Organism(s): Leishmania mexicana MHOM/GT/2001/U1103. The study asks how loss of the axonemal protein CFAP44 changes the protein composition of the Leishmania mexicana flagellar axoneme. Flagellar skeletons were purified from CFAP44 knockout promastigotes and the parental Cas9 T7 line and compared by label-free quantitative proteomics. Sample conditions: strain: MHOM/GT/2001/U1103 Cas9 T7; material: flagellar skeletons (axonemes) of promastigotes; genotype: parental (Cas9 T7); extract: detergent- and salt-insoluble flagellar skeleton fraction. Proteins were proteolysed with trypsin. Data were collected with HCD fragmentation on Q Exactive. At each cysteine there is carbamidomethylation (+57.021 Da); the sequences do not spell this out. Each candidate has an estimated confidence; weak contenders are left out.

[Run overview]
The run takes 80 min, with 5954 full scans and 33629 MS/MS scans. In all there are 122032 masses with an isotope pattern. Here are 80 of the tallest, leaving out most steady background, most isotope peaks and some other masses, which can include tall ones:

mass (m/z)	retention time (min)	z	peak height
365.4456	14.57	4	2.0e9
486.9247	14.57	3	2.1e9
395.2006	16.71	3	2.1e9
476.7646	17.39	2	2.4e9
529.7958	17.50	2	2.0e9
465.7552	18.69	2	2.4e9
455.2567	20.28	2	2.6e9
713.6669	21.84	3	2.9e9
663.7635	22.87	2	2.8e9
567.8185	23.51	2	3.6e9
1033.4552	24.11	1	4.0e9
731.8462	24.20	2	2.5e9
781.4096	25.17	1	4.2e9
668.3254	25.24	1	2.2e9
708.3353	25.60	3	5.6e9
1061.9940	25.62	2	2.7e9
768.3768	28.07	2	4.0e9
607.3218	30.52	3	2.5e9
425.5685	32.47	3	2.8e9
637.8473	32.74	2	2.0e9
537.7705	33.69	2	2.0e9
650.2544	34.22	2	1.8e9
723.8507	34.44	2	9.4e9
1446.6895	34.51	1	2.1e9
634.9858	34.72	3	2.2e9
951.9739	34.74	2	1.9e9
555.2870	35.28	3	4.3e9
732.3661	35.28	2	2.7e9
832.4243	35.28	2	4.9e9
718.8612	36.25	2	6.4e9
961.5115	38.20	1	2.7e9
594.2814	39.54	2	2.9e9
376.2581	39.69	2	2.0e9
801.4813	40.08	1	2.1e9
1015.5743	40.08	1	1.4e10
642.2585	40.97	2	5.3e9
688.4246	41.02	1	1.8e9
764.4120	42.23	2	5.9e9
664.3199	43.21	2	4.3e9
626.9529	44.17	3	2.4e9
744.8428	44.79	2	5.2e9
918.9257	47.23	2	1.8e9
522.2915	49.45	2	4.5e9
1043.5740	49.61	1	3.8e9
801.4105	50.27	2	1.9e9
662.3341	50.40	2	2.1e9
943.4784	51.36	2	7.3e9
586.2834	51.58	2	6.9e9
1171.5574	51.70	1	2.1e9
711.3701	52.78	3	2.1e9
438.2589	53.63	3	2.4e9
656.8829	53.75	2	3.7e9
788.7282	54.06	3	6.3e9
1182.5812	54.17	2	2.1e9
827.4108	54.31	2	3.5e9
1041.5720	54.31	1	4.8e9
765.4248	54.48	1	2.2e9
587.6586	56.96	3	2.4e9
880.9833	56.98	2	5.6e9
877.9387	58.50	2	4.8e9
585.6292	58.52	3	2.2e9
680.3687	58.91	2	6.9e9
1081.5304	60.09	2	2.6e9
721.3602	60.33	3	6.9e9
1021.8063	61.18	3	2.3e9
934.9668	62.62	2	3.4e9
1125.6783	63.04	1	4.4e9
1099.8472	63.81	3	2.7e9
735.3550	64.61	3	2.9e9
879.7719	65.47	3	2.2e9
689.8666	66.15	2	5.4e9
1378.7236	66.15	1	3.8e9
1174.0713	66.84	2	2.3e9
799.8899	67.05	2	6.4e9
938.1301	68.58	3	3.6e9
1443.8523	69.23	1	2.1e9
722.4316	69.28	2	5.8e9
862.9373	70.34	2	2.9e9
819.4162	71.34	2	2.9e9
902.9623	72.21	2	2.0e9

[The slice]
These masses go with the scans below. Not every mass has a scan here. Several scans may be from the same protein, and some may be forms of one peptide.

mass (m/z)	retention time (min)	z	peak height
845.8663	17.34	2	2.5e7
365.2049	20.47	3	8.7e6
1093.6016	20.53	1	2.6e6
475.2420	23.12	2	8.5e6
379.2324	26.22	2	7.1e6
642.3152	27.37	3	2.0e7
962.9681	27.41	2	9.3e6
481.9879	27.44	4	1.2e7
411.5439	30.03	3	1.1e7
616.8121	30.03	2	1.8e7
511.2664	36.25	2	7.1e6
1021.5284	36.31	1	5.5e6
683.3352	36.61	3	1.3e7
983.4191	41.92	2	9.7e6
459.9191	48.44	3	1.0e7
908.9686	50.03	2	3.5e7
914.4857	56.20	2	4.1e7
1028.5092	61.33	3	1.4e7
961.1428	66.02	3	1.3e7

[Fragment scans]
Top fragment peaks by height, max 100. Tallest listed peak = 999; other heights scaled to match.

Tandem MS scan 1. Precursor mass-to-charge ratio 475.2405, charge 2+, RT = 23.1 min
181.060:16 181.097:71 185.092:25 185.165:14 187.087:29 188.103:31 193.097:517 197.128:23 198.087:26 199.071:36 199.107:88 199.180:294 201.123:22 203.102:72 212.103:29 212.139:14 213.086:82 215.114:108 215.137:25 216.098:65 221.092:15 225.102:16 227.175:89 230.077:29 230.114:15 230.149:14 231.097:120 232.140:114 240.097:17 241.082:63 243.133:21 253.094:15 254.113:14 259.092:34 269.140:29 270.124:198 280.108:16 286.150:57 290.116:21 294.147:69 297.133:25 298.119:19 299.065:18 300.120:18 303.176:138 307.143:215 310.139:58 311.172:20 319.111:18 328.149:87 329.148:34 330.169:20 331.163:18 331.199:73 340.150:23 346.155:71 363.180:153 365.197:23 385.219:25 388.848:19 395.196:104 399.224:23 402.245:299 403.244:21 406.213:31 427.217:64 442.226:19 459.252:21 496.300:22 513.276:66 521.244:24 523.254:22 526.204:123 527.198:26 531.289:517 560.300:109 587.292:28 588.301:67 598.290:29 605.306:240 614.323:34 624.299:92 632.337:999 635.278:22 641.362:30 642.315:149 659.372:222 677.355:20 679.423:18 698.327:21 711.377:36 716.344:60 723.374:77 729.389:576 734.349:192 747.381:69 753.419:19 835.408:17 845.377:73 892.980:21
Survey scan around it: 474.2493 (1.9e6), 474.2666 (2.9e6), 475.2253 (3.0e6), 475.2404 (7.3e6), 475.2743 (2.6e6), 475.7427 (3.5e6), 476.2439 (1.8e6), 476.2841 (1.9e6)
Fragment matches: 232.140: y2 +GR, 303.176: y3 +A, 402.245: y4 +V, 531.289: y5 +E, 632.337: y6 +T, 729.389: y7 +P, 365.197: y7 2+, 221.092: b2 +GY, 215.114: y2-NH3, 286.150: y3-NH3, 385.219: y4-NH3, 513.276: y5-H2O, 614.323: y6-H2O, 711.377: y7-H2O, 193.097: a2, 181.097: PT-H2O internal, 199.107: PT internal, 203.102: TE-CO internal, 213.086: TE-H2O internal, 231.097: TE internal, 310.139: PTE-H2O internal, 328.149: PTE internal, 427.217: PTEV internal
Rank 1: GYPTEVAGR (confidence 99%)

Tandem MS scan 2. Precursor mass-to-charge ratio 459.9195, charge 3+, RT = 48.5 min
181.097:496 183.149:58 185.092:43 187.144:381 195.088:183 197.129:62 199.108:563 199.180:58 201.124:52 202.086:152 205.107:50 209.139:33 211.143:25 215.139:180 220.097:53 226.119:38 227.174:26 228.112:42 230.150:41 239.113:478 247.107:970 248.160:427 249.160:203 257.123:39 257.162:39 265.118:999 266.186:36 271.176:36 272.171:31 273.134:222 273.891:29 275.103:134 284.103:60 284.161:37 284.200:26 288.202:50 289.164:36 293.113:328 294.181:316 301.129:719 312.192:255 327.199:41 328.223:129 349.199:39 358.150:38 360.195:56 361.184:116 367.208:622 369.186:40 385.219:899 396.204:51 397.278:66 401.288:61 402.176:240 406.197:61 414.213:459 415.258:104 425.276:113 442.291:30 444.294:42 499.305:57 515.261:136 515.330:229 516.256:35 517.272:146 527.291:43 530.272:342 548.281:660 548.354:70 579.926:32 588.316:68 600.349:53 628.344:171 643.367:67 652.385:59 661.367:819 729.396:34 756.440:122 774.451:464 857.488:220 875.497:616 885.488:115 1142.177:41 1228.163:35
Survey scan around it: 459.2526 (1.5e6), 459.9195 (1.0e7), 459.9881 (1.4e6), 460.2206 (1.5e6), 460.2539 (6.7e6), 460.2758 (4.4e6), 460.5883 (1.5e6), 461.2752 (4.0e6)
Fragment matches: 248.160: y2 +TK, 385.219: y3 +H, 548.281: y4 +Y, 661.367: y5 +I, 774.451: y6 +I, 875.497: y7 +T, 293.113: b2 +EY, 406.197: b3 +L, 230.150: y2-H2O, 367.208: y3-H2O, 530.272: y4-H2O, 756.440: y6-H2O, 857.488: y7-H2O, 275.103: b2-H2O, 265.118: a2, 181.097: PT-H2O internal, 183.149: LP-CO internal, 187.144: TI-CO internal, 197.129: TI-H2O internal, 199.108: PT internal, 199.180: II-CO internal, 211.143: LP internal, 215.139: TI internal, 227.174: II internal, 239.113: HT internal, 273.134: YH-CO internal, 294.181: LPT-H2O internal, 301.129: YH internal, 312.192: LPT internal, 328.223: TII internal, 402.176: YHT internal, 414.213: IYH internal, 425.276: LPTI internal, 515.261: IYHT internal
Rank 1: EYLPTIIYHTK (confidence 99%)

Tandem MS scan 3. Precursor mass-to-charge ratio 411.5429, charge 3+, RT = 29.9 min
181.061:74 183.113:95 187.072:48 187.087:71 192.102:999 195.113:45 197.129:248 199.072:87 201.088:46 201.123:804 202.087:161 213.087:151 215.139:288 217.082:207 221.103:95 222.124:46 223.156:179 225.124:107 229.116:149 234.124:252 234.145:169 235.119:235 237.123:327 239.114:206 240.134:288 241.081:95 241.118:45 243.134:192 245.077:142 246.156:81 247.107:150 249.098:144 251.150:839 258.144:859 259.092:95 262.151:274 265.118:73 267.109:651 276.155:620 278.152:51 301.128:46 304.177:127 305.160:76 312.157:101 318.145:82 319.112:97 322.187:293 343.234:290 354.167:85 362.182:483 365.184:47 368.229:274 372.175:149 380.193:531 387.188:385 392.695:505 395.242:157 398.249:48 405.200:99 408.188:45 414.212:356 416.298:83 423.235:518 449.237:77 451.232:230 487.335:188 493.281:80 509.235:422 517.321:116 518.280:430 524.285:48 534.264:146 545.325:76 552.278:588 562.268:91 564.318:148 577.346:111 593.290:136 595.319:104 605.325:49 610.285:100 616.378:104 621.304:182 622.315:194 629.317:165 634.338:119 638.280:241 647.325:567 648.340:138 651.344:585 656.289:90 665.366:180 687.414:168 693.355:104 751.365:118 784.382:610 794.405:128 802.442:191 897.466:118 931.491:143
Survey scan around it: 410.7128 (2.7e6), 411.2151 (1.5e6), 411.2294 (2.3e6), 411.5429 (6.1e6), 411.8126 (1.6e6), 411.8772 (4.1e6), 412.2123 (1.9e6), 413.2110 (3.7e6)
Fragment matches: 276.155: y2 +EK, 405.200: y3 +E, 518.280: y4 +L, 647.325: y5 +E, 784.382: y6 +H, 392.695: y6 2+, 897.466: y7 +L, 265.118: b2 +YT, 449.237: b4 +AL, 258.144: y2-H2O, 387.188: y3-H2O, 629.317: y5-H2O, 247.107: b2-H2O, 318.145: b3-H2O, 237.123: a2, 322.187: ALH internal, 354.167: ELE-H2O internal, 362.182: LHE-H2O internal, 372.175: ELE internal, 380.193: LHE internal, 423.235: TALH internal, 451.232: ALHE internal, 509.235: HELE internal
Rank 1: YTALHELEEK (confidence 99%)

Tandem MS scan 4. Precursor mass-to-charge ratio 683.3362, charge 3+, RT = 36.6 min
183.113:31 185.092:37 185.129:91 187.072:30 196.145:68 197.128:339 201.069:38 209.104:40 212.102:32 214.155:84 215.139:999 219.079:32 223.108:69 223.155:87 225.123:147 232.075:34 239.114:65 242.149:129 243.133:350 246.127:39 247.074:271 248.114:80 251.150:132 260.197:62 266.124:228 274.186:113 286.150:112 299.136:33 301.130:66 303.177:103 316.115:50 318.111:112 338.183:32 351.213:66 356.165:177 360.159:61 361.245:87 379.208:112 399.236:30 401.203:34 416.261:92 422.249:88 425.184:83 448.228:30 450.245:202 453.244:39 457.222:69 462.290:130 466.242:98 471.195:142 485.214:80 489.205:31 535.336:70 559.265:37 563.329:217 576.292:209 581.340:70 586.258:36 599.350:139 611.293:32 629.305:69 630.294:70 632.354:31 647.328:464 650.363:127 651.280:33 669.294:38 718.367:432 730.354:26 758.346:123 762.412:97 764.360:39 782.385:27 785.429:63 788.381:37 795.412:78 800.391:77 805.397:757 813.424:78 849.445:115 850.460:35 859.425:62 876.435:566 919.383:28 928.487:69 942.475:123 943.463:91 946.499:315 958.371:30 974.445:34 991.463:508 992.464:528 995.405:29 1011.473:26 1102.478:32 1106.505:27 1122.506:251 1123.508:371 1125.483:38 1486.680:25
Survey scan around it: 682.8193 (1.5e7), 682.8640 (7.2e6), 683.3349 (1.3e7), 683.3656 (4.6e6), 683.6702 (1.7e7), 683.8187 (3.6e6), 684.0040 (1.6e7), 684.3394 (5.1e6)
Fragment matches: 260.197: y2 +LK, 361.245: y3 +T, 462.290: y4 +T, 599.350: y5 +H, 762.412: y6 +Y, 849.445: y7 +S, 946.499: y8 +P, 185.129: b2 +AI, 242.149: b3 +G, 450.245: b5 +AH, 563.329: b6 +L, 650.363: b7 +S, 813.424: b8 +Y, 942.475: b9 +E, 581.340: y5-H2O, 928.487: y8-H2O, 632.354: b7-H2O, 795.412: b8-H2O, 214.155: a3, 422.249: a5, 535.336: a6, 785.429: a8
Rank 1: AIGAHLSYECPSYHTTLK (confidence 99%)
Looks chimeric with: ELMDASAACIQR (2+), giving 243.133: b2, 303.177: y2, 416.261: y3, 576.292: y4, 647.328: y5, 718.367: y6, 805.397: y7, 876.435: y8, 991.463: y9, 1122.506: y10

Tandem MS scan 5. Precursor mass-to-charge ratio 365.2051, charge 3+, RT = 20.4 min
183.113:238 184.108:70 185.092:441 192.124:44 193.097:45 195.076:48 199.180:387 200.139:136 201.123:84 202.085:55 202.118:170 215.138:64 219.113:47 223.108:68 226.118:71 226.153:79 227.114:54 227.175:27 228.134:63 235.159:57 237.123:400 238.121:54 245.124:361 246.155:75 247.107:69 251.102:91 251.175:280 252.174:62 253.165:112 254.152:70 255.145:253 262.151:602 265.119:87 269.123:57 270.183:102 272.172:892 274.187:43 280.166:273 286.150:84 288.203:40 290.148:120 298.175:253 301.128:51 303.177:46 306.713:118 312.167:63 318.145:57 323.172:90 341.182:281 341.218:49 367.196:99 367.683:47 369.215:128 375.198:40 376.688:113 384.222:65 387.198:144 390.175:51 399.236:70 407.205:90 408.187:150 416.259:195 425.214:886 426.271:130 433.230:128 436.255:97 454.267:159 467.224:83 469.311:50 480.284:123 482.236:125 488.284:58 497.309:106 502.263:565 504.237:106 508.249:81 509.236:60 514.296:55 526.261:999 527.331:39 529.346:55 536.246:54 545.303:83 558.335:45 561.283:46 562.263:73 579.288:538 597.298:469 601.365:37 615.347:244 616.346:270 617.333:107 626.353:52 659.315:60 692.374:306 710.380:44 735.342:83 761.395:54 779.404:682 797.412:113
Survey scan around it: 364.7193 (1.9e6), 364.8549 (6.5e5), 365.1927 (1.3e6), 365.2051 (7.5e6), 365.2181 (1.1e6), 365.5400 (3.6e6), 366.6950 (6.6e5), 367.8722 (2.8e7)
Fragment matches: 262.151: y2 +SR, 425.214: y3 +Y, 526.261: y4 +T, 597.298: y5 +A, 710.380: y6 +I, 797.412: y7 +S, 200.139: b2 +AK, 384.222: b4 +PS, 497.309: b5 +I, 245.124: y2-NH3, 407.205: y3-H2O, 408.187: y3-NH3, 508.249: y4-H2O, 509.236: y4-NH3, 579.288: y5-H2O, 290.148: y5-H2O 2+, 692.374: y6-H2O, 779.404: y7-H2O, 183.113: b2-NH3, 280.166: b3-NH3, 367.196: b4-NH3, 480.284: b5-NH3, 469.311: a5, 185.092: PS internal, 201.123: SI internal, 223.108: YS-CO internal, 226.153: KP internal, 237.123: TY-CO internal, 247.107: TY-H2O internal, 251.102: YS internal, 265.119: TY internal, 298.175: PSI internal, 369.215: PSIA internal, 426.271: KPSI internal
Rank 1: AKPSIATYSR (confidence 99%)

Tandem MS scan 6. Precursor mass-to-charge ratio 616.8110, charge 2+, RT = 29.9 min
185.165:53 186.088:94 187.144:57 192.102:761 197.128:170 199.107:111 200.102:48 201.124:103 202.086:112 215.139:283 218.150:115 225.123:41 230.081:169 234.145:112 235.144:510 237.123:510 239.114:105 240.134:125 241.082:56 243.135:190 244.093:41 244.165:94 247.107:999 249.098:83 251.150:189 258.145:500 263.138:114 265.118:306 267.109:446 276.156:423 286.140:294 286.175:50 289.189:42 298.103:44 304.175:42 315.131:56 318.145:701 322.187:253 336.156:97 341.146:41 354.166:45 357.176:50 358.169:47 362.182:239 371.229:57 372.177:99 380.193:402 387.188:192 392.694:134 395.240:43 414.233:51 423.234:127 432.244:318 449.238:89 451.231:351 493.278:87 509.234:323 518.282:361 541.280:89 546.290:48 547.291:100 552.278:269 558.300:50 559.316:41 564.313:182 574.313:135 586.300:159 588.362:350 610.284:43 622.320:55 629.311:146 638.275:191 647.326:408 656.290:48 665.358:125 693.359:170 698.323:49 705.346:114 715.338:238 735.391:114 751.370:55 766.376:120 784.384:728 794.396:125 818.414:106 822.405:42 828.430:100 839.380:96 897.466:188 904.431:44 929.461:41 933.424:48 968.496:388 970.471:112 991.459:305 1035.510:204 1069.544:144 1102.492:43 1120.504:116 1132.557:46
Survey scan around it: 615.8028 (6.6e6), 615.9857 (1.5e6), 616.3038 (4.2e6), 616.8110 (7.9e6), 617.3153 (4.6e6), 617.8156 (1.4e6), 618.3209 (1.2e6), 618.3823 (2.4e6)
Same neutral mass as scan 3, in a different charge state and at about the same time. The peaks in common include scan 3's b2, b4, y2, y4, y5, y6, y6 2+ and y7.
Fragment matches: 276.156: y2 +EK, 518.282: y4 +LE, 647.326: y5 +E, 784.384: y6 +H, 392.694: y6 2+, 897.466: y7 +L, 968.496: y8 +A, 1069.544: y9 +T, 265.118: b2 +YT, 336.156: b3 +A, 449.238: b4 +L, 586.300: b5 +H, 715.338: b6 +E, 358.169: b6 2+, 828.430: b7 +L, 258.145: y2-H2O, 387.188: y3-H2O, 629.311: y5-H2O, 766.376: y6-H2O, 247.107: b2-H2O, 318.145: b3-H2O, 237.123: a2, 558.300: a5, 286.175: TAL internal, 322.187: ALH internal, 354.166: ELE-H2O internal, 362.182: LHE-H2O internal, 372.177: ELE internal, 380.193: LHE internal, 423.234: TALH internal, 451.231: ALHE internal, 493.278: LHEL internal, 509.234: HELE internal
Rank 1: YTALHELEEK (confidence 99%)
Looks chimeric with: IESSNEWVNR (2+), giving 243.135: b2, 574.313: y4, 904.431: y7, 991.459: y8, 1120.504: y9

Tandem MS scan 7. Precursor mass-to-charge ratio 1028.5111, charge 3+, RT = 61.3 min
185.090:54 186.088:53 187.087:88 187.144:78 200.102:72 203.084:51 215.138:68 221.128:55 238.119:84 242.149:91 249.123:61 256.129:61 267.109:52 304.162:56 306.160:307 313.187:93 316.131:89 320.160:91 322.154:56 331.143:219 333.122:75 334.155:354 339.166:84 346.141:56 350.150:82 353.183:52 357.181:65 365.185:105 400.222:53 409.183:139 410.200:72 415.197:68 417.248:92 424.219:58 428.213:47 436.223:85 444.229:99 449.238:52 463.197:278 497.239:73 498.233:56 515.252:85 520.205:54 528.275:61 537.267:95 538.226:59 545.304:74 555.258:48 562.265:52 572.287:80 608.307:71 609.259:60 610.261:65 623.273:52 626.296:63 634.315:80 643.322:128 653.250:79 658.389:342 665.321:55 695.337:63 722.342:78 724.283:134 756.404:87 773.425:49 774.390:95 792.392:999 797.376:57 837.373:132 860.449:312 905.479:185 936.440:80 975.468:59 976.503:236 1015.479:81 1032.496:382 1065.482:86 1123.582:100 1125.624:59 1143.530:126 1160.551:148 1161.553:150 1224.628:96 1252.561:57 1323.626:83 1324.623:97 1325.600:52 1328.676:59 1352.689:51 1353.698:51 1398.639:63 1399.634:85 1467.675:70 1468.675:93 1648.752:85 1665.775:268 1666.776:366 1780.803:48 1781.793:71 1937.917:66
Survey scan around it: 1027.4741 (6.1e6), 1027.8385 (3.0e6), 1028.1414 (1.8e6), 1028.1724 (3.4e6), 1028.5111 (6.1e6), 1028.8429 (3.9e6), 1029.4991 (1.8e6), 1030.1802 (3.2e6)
Fragment matches: 365.185: y3 +SMK, 436.223: y4 +A, 537.267: y5 +T, 608.307: y6 +A, 695.337: y7 +S, 792.392: y8 +P, 905.479: y9 +I, 976.503: y10 +A, 1123.582: y11 +F, 1224.628: y12 +T, 1352.689: y14 +GA, 203.084: b2 +MA, 331.143: b3 +Q, 444.229: b4 +L, 572.287: b5 +Q, 643.322: b6 +A, 756.404: b7 +L, 339.166: y7-H2O 2+, 774.390: y8-H2O, 555.258: b5-NH3, 626.296: b6-NH3, 186.088: GGA internal, 200.102: GAA internal, 238.119: PSA-H2O internal, 242.149: ALG internal, 256.129: PSA internal, 313.187: AQL internal, 320.160: ATF internal, 428.213: PSATA internal, 1353.698: y14 isotope
Rank 1: MAQLQALGTGGAAGQTSDAGATFAIPSATASMK isolated at M+2 (confidence 98%)

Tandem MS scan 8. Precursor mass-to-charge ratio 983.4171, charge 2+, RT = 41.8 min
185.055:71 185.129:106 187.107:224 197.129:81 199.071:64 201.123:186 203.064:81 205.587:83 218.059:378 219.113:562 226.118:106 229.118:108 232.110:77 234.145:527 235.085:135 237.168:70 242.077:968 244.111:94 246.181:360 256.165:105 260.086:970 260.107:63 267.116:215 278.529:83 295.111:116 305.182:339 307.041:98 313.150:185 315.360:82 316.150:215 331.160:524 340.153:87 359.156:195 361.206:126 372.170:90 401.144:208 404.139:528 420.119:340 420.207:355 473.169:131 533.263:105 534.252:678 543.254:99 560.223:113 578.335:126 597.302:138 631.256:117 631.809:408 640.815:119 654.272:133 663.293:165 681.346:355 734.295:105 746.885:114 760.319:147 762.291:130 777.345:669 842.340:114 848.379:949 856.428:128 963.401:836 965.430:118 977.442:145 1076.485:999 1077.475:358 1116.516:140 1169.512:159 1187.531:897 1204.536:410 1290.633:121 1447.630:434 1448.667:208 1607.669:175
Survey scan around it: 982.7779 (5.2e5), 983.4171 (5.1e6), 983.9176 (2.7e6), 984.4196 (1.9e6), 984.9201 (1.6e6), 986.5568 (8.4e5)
Fragment matches: 234.145: y2 +SK, 305.182: y3 +A, 420.207: y4 +D, 534.252: y5 +N, 663.293: y6 +E, 777.345: y7 +N, 848.379: y8 +A, 963.401: y9 +D, 1076.485: y10 +L, 1204.536: y11 +Q, 1447.630: y13 +GW, 1607.669: y14 +C, 260.086: b3 +GSD, 359.156: b4 +V, 762.291: b7 +CGW, 760.319: y7-NH3, 1187.531: y11-NH3, 242.077: b3-H2O, 331.160: a4, 734.295: a7, 185.055: SD-H2O internal, 201.123: LD-CO internal, 203.064: SD internal, 218.059: CG internal, 229.118: LD internal, 232.110: VC-CO internal, 260.107: VC internal, 404.139: CGW internal, 543.254: WQLD internal
Rank 1: GSDVCGWQLDANENDASK (confidence 99%)

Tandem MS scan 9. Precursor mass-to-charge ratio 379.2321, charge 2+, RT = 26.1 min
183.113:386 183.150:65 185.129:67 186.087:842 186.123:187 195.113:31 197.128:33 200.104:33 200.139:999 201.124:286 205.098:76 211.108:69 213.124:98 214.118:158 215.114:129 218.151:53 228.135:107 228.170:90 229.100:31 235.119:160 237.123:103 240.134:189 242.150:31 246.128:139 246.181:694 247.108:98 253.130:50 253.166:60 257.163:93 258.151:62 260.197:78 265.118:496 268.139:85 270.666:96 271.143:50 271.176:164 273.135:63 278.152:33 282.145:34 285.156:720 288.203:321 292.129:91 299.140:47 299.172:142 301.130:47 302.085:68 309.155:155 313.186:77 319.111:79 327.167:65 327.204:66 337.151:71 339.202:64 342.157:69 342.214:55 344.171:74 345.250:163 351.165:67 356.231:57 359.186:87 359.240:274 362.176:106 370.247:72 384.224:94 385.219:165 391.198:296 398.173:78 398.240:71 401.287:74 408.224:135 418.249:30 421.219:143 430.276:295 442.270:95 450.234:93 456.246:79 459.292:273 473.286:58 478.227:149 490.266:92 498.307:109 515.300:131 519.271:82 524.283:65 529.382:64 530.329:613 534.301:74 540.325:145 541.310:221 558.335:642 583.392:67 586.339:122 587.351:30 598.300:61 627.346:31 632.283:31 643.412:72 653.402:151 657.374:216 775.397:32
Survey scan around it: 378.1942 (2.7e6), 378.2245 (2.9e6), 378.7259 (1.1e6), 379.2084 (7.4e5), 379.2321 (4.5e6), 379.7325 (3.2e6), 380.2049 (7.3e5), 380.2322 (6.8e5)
Fragment matches: 246.181: y2 +VK, 345.250: y3 +V, 459.292: y4 +N, 530.329: y5 +A, 643.412: y6 +L, 228.135: b2 +NL, 299.172: b3 +A, 228.170: y2-H2O, 442.270: y4-NH3, 211.108: b2-NH3, 282.145: b3-NH3, 200.139: a2, 271.176: a3, 285.156: ANV internal, 313.186: NVV internal, 384.224: ANVV internal, 398.240: LANV internal
Rank 1: NLANVVK (confidence 95%)

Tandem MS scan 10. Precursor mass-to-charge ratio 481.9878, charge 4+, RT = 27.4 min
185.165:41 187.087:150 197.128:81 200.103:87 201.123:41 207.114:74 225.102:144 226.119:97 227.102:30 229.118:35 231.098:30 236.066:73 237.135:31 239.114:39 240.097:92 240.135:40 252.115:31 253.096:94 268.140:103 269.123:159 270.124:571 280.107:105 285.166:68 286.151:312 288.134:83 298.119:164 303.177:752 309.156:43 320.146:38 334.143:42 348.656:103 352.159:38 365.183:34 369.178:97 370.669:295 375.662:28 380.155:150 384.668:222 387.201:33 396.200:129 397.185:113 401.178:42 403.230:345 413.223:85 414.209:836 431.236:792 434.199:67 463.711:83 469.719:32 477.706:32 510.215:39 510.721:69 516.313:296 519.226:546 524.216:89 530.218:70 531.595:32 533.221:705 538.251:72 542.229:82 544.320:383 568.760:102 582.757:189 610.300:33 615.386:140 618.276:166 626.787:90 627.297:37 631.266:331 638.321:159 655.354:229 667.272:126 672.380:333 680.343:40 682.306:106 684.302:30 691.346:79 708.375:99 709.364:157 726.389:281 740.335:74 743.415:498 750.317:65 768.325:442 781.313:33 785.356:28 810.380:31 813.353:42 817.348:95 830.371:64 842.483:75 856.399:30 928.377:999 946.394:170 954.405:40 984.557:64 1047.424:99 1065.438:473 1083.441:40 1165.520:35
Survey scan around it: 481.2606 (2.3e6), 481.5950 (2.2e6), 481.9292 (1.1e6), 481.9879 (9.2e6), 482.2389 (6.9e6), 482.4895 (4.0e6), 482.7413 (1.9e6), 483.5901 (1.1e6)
Fragment matches: 303.177: y2 +QR, 431.236: y3 +Q, 544.320: y4 +L, 672.380: y5 +Q, 743.415: y6 +A, 842.483: y7 +V, 946.394: b7, 1083.441: b8 +H, 542.229: b8 2+, 285.166: y2-H2O, 286.151: y2-NH3, 413.223: y3-H2O, 414.209: y3-NH3, 655.354: y5-NH3, 726.389: y6-NH3, 298.119: b2-H2O, 813.353: b6-H2O, 928.377: b7-H2O, 1065.438: b8-H2O, 533.221: b8-H2O 2+, 582.757: b9-H2O 2+, 618.276: b10-H2O 2+, 682.306: b11-H2O 2+, 288.134: a2, 200.103: AQ internal, 231.098: TE internal, 237.135: HV internal, 352.159: DHV internal, 387.201: TER internal, 401.178: RED internal, 530.218: ERED internal
Rank 1: EWTEREDHVAQLQQR (confidence 99%)

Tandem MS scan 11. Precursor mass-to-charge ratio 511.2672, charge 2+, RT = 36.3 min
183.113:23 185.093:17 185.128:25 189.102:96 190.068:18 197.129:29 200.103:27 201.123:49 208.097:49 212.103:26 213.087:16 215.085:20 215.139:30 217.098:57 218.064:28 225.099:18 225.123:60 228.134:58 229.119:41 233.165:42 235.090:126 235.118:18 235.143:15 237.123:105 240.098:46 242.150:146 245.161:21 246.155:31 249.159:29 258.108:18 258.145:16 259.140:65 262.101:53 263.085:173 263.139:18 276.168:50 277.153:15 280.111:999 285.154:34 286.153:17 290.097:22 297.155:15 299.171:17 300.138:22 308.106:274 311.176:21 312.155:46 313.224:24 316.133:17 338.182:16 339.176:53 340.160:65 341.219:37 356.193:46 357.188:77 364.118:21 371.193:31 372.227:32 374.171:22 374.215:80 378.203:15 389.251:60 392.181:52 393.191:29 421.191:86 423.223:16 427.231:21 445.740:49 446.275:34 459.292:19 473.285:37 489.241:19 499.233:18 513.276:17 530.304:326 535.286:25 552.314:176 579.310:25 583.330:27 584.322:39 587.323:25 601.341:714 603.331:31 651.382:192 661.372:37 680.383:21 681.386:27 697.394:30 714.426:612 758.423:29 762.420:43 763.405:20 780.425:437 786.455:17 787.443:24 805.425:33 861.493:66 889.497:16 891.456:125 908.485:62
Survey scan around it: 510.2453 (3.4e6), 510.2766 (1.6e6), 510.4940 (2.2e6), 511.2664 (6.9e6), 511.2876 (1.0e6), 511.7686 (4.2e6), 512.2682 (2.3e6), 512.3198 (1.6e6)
Fragment matches: 246.155: y2 +AR, 374.215: y3 +Q, 473.285: y4 +V, 530.304: y5 +G, 601.341: y6 +A, 714.426: y7 +I, 861.493: y8 +F, 308.106: b2 +CF, 421.191: b3 +I, 357.188: y3-NH3, 513.276: y5-NH3, 697.394: y7-NH3, 290.097: b2-H2O, 280.111: a2, 393.191: a3, 185.128: IA internal, 200.103: QA internal, 228.134: VQ internal, 242.150: IAG internal, 285.154: GVQ internal, 299.171: VQA internal, 341.219: IAGV internal, 356.193: AGVQ internal
Rank 1: CFIAGVQAR (confidence 99%)

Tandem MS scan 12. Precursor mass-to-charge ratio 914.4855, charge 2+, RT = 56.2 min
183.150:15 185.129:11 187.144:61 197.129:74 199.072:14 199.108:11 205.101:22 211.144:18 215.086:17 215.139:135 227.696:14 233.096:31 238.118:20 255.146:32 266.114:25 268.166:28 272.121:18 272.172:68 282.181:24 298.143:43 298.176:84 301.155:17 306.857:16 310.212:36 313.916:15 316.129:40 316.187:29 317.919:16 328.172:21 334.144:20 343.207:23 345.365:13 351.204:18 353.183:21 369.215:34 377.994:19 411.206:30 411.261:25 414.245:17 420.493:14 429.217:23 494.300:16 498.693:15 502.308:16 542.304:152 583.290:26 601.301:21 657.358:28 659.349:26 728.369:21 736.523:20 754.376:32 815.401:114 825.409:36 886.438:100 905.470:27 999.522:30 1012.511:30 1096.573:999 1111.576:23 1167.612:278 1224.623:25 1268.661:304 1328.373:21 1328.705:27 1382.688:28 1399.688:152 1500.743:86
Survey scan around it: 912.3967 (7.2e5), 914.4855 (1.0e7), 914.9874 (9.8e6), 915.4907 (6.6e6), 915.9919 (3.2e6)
Fragment matches: 272.172: y2 +PR, 343.207: y3 +A, 414.245: y4 +A, 542.304: y6 +GA, 728.369: y8 +GE, 815.401: y9 +S, 886.438: y10 +A, 999.522: y11 +L, 1096.573: y12 +P, 1167.612: y13 +A, 1268.661: y14 +T, 1399.688: y15 +M, 1500.743: y16 +T, 215.139: b2 +LT, 255.146: y2-NH3, 197.129: b2-H2O, 310.212: b3-H2O, 411.261: b4-H2O, 187.144: a2, 183.150: PL-CO internal, 185.129: LA internal, 205.101: TM-CO internal, 211.144: PL internal, 215.086: TM-H2O internal, 233.096: TM internal, 282.181: APL internal, 298.176: TLT-H2O internal, 316.187: TLT internal, 334.144: TMT internal, 369.215: PLAS internal
Rank 1: LTLTMTAPLASGEGAAAPR (confidence 99%)

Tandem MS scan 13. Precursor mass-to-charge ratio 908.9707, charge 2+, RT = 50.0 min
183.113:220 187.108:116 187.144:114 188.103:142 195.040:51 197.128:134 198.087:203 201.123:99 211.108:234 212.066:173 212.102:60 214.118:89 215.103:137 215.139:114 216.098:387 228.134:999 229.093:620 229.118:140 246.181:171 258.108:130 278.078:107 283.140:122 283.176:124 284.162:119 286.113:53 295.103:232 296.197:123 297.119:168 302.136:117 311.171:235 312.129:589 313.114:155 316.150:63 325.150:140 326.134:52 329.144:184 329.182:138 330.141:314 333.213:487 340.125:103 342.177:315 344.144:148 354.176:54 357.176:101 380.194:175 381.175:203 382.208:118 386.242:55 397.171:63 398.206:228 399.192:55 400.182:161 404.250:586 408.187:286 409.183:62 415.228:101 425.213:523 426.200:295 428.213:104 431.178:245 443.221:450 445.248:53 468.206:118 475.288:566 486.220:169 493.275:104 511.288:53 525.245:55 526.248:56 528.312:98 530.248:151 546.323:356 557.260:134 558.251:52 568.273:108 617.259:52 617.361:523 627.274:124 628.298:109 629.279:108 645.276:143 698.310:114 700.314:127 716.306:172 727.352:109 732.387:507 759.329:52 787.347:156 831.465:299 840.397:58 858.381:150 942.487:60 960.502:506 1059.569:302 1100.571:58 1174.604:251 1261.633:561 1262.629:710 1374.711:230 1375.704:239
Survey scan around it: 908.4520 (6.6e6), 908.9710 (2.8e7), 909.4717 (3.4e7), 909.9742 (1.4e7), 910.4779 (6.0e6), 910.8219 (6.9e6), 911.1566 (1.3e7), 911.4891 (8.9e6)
Fragment matches: 246.181: y2 +VK, 333.213: y3 +S, 404.250: y4 +A, 475.288: y5 +A, 546.323: y6 +A, 617.361: y7 +A, 732.387: y8 +D, 831.465: y9 +V, 960.502: y10 +E, 1059.569: y11 +V, 1174.604: y12 +D, 1261.633: y13 +S, 1374.711: y14 +L, 228.134: b2 +IN, 342.177: b3 +N, 443.221: b4 +T, 386.242: y4-H2O, 528.312: y6-H2O, 942.487: y10-H2O, 211.108: b2-NH3, 325.150: b3-NH3, 425.213: b4-H2O, 426.200: b4-NH3, 415.228: a4, 183.113: LS-H2O internal, 187.108: SV internal, 187.144: TL-CO internal, 188.103: NT-CO internal, 197.128: TL-H2O internal, 198.087: NT-H2O internal, 201.123: LS internal, 214.118: AAA internal, 215.103: DV internal, 215.139: TL internal, 216.098: NT internal, 229.093: NN internal, 229.118: VE internal, 258.108: DAA internal, 302.136: SDV internal, 311.171: NTL-H2O internal, 312.129: NNT-H2O internal, 316.150: LSD internal, 326.134: DVE-H2O internal, 329.144: DAAA internal, 329.182: NTL internal, 330.141: NNT internal, 344.144: DVE internal, 357.176: VDAA internal, 431.178: SDVE internal, 1262.629: y13 isotope, 1375.704: y14 isotope
Rank 1: INNTLSDVEVDAAAASVK (confidence 99%)

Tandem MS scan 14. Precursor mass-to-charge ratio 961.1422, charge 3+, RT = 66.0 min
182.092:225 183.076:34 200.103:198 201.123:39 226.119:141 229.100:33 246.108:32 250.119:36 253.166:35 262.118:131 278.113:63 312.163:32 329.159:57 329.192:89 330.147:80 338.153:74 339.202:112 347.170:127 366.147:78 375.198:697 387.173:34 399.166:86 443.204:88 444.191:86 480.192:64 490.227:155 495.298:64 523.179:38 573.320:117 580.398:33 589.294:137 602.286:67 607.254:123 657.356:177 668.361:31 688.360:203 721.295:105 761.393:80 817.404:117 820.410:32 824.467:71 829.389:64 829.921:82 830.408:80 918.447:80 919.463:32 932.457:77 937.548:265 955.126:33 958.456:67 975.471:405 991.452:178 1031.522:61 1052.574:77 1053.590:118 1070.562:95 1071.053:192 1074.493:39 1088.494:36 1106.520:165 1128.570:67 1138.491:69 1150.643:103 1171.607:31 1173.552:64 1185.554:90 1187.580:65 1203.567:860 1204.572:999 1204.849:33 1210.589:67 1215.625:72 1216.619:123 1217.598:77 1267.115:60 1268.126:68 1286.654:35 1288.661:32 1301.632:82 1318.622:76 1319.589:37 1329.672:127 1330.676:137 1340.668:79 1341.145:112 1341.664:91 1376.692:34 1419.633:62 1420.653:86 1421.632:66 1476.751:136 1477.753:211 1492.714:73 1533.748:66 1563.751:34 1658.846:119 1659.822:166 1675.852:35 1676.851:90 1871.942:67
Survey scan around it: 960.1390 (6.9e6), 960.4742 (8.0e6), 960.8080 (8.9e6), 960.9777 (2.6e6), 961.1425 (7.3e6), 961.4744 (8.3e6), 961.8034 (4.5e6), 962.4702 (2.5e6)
Fragment matches: 375.198: y3 +AER, 490.227: y4 +D, 589.294: y5 +V, 688.360: y6 +V, 817.404: y7 +E, 918.447: y8 +T, 975.471: y9 +G, 1106.520: y10 +M, 1203.567: y11 +P, 602.286: y11 2+, 1419.633: y13 +TD, 1071.053: y19 2+, 1128.570: y20 2+ +D, 1267.115: y22 2+ +NY, 1340.668: y23 2+ +F, 200.103: b2 +QA, 347.170: b3 +F, 1676.851: b14, 958.456: y9-NH3, 1088.494: y10-H2O, 1185.554: y11-H2O, 182.092: b2-H2O, 183.076: b2-NH3, 329.159: b3-H2O, 330.147: b3-NH3, 443.204: b4-H2O, 444.191: b4-NH3, 607.254: b5-NH3, 721.295: b6-H2O, 991.452: b8-NH3, 1329.672: b11-H2O, 1658.846: b14-H2O, 1659.822: b14-NH3, 829.921: b14-H2O 2+, 830.408: b14-NH3 2+, 229.100: PM internal, 250.119: NY-CO internal, 262.118: FN internal, 278.113: NY internal, 1204.572: y11 isotope, 1330.676: b11-H2O isotope
Rank 1: QAFNYDIRPQ[Deamidated]LLTDPMGTEVVDAER isolated at M+2 (confidence 70%) or QAFNYDIRPQLLTDPMGTEVVDAER isolated at M+3 (confidence 15%)

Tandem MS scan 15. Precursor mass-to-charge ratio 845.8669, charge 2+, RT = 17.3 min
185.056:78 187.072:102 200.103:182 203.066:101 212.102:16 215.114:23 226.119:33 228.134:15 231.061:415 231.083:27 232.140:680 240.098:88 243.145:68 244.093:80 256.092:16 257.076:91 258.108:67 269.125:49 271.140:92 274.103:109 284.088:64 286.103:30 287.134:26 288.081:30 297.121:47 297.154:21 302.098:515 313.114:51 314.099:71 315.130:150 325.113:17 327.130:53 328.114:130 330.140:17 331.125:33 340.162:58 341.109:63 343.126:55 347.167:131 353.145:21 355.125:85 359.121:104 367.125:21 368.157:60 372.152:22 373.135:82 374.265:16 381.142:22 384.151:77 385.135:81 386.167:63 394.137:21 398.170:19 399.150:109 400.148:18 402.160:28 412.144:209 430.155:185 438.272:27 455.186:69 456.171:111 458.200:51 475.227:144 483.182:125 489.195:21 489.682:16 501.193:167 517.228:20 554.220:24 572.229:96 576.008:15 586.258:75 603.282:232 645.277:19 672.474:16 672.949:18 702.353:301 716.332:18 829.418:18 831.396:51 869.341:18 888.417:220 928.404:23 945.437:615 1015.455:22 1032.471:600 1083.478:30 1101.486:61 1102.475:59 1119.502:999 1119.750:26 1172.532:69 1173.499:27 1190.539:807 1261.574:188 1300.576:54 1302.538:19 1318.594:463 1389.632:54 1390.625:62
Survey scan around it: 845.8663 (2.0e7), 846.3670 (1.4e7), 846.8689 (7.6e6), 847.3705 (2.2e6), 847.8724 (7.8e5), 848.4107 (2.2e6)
Fragment matches: 232.140: y2 +GR, 347.167: y3 +D, 475.227: y4 +Q, 603.282: y5 +Q, 702.353: y6 +V, 831.396: y7 +E, 888.417: y8 +G, 945.437: y9 +G, 1032.471: y10 +S, 1119.502: y11 +S, 1190.539: y12 +A, 1261.574: y13 +A, 1318.594: y14 +G, 1389.632: y15 +A, 231.061: b2 +DD, 302.098: b3 +A, 373.135: b4 +A, 430.155: b5 +G, 501.193: b6 +A, 572.229: b7 +A, 215.114: y2-NH3, 330.140: y3-NH3, 458.200: y4-NH3, 586.258: y5-NH3, 928.404: y9-NH3, 1101.486: y11-H2O, 1102.475: y11-NH3, 1172.532: y12-H2O, 1300.576: y14-H2O, 284.088: b3-H2O, 355.125: b4-H2O, 412.144: b5-H2O, 483.182: b6-H2O, 554.220: b7-H2O, 203.066: a2, 274.103: a3, 402.160: a5, 187.072: DA internal, 200.103: AAG internal, 228.134: VQ internal, 244.093: QD internal, 258.108: DAA internal, 271.140: AAGA internal, 287.134: GAAS internal, 315.130: DAAG internal, 331.125: SGGE internal, 372.152: QQD internal, 1390.625: y15 isotope
Rank 1: DDAAGAASSGGEVQQDGR (confidence 99%)

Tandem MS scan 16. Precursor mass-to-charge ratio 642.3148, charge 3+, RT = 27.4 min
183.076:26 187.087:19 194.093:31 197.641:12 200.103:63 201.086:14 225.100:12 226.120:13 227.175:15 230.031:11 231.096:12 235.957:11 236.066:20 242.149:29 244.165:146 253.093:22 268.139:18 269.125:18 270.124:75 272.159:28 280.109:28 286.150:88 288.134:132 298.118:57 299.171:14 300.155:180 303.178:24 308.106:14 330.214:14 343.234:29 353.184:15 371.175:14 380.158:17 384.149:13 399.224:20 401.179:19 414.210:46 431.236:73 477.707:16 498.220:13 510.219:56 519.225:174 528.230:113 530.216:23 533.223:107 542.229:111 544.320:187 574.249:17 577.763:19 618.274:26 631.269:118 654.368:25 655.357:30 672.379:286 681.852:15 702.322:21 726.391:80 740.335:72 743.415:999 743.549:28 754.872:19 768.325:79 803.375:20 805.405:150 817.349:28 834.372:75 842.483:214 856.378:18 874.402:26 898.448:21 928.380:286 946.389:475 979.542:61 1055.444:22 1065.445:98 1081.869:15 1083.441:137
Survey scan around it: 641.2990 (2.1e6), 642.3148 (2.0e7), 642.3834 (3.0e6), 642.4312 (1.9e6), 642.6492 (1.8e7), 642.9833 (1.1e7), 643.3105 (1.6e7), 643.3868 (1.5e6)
The same neutral mass as scan 10, in a different charge state and at about the same time. Shared peaks include scan 10's b8, b8 2+, y2, y3, y4, y5, y6 and y7.
Fragment matches: 303.178: y2 +QR, 431.236: y3 +Q, 544.320: y4 +L, 672.379: y5 +Q, 743.415: y6 +A, 842.483: y7 +V, 979.542: y8 +H, 805.405: y13 2+, 898.448: y14 2+ +W, 702.322: b5, 946.389: b7 +ED, 1083.441: b8 +H, 542.229: b8 2+, 286.150: y2-NH3, 414.210: y3-NH3, 655.357: y5-NH3, 726.391: y6-NH3, 681.852: y11-NH3 2+, 298.118: b2-H2O, 928.380: b7-H2O, 1065.445: b8-H2O, 533.223: b8-H2O 2+, 618.274: b10-H2O 2+, 803.375: b13-NH3 2+, 288.134: a2, 200.103: AQ internal, 225.100: DH-CO internal, 231.096: TE internal, 242.149: QL internal, 253.093: DH internal, 299.171: VAQ internal, 401.179: RED internal, 530.216: ERED internal
Rank 1: EWTEREDHVAQLQQR (confidence 99%)

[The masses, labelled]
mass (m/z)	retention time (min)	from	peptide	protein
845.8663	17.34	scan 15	DDAAGAASSGGEVQQDGR	Cilia- and flagella-associated protein 91 (E9B461)
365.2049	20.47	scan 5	AKPSIATYSR	Cilia- and flagella-associated protein 91 (E9B461)
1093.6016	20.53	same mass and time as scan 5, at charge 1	AKPSIATYSR	Cilia- and flagella-associated protein 91 (E9B461)
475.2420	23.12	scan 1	GYPTEVAGR	Cilia- and flagella-associated protein 91 (E9B461)
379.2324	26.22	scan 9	NLANVVK	Uncharacterized protein (E9ATU7)
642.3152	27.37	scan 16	EWTEREDHVAQLQQR	Cilia- and flagella-associated protein 91 (E9B461)
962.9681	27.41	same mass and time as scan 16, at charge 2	EWTEREDHVAQLQQR	Cilia- and flagella-associated protein 91 (E9B461)
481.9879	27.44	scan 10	EWTEREDHVAQLQQR	Cilia- and flagella-associated protein 91 (E9B461)
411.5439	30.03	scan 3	YTALHELEEK	Cilia- and flagella-associated protein 91 (E9B461)
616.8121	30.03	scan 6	YTALHELEEK	Cilia- and flagella-associated protein 91 (E9B461)
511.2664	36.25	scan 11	CFIAGVQAR	Uncharacterized protein (E9ATU7)
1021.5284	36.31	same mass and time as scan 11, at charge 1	CFIAGVQAR	Uncharacterized protein (E9ATU7)
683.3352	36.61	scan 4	AIGAHLSYECPSYHTTLK	Uncharacterized protein (E9ATU7)
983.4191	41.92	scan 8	GSDVCGWQLDANENDASK	Uncharacterized protein (E9ATU7)
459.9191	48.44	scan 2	EYLPTIIYHTK	Uncharacterized protein (E9ATU7)
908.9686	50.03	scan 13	INNTLSDVEVDAAAASVK	Uncharacterized protein (E9ATU7)
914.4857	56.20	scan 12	LTLTMTAPLASGEGAAAPR	Uncharacterized protein (E9ATU7)
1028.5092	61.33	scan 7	MAQLQALGTGGAAGQTSDAGATFAIPSATASMK isolated at M+2	Cilia- and flagella-associated protein 91 (E9B461)
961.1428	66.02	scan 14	QAFNYDIRPQ[Deamidated]LLTDPMGTEVVDAER isolated at M+2 (uncertain)	Cilia- and flagella-associated protein 91 (E9B461)

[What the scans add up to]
- Scans 1, 3, 5, 6, 7, 10, 14, 15 and 16: 7 peptides of Cilia- and flagella-associated protein 91 (LMXM_32_2220, E9B461). These scans cover residues 15-23, 137-154, 237-261, 318-350, 361-370 and 400-424 of its 755 residues.
- Scans 2, 4, 8, 9, 11, 12 and 13: 7 peptides of Uncharacterized protein (LMXM_36_5130, E9ATU7). These scans cover residues 9-15, 21-38, 50-67, 79-107, 208-216 and 248-266 of its 278 residues.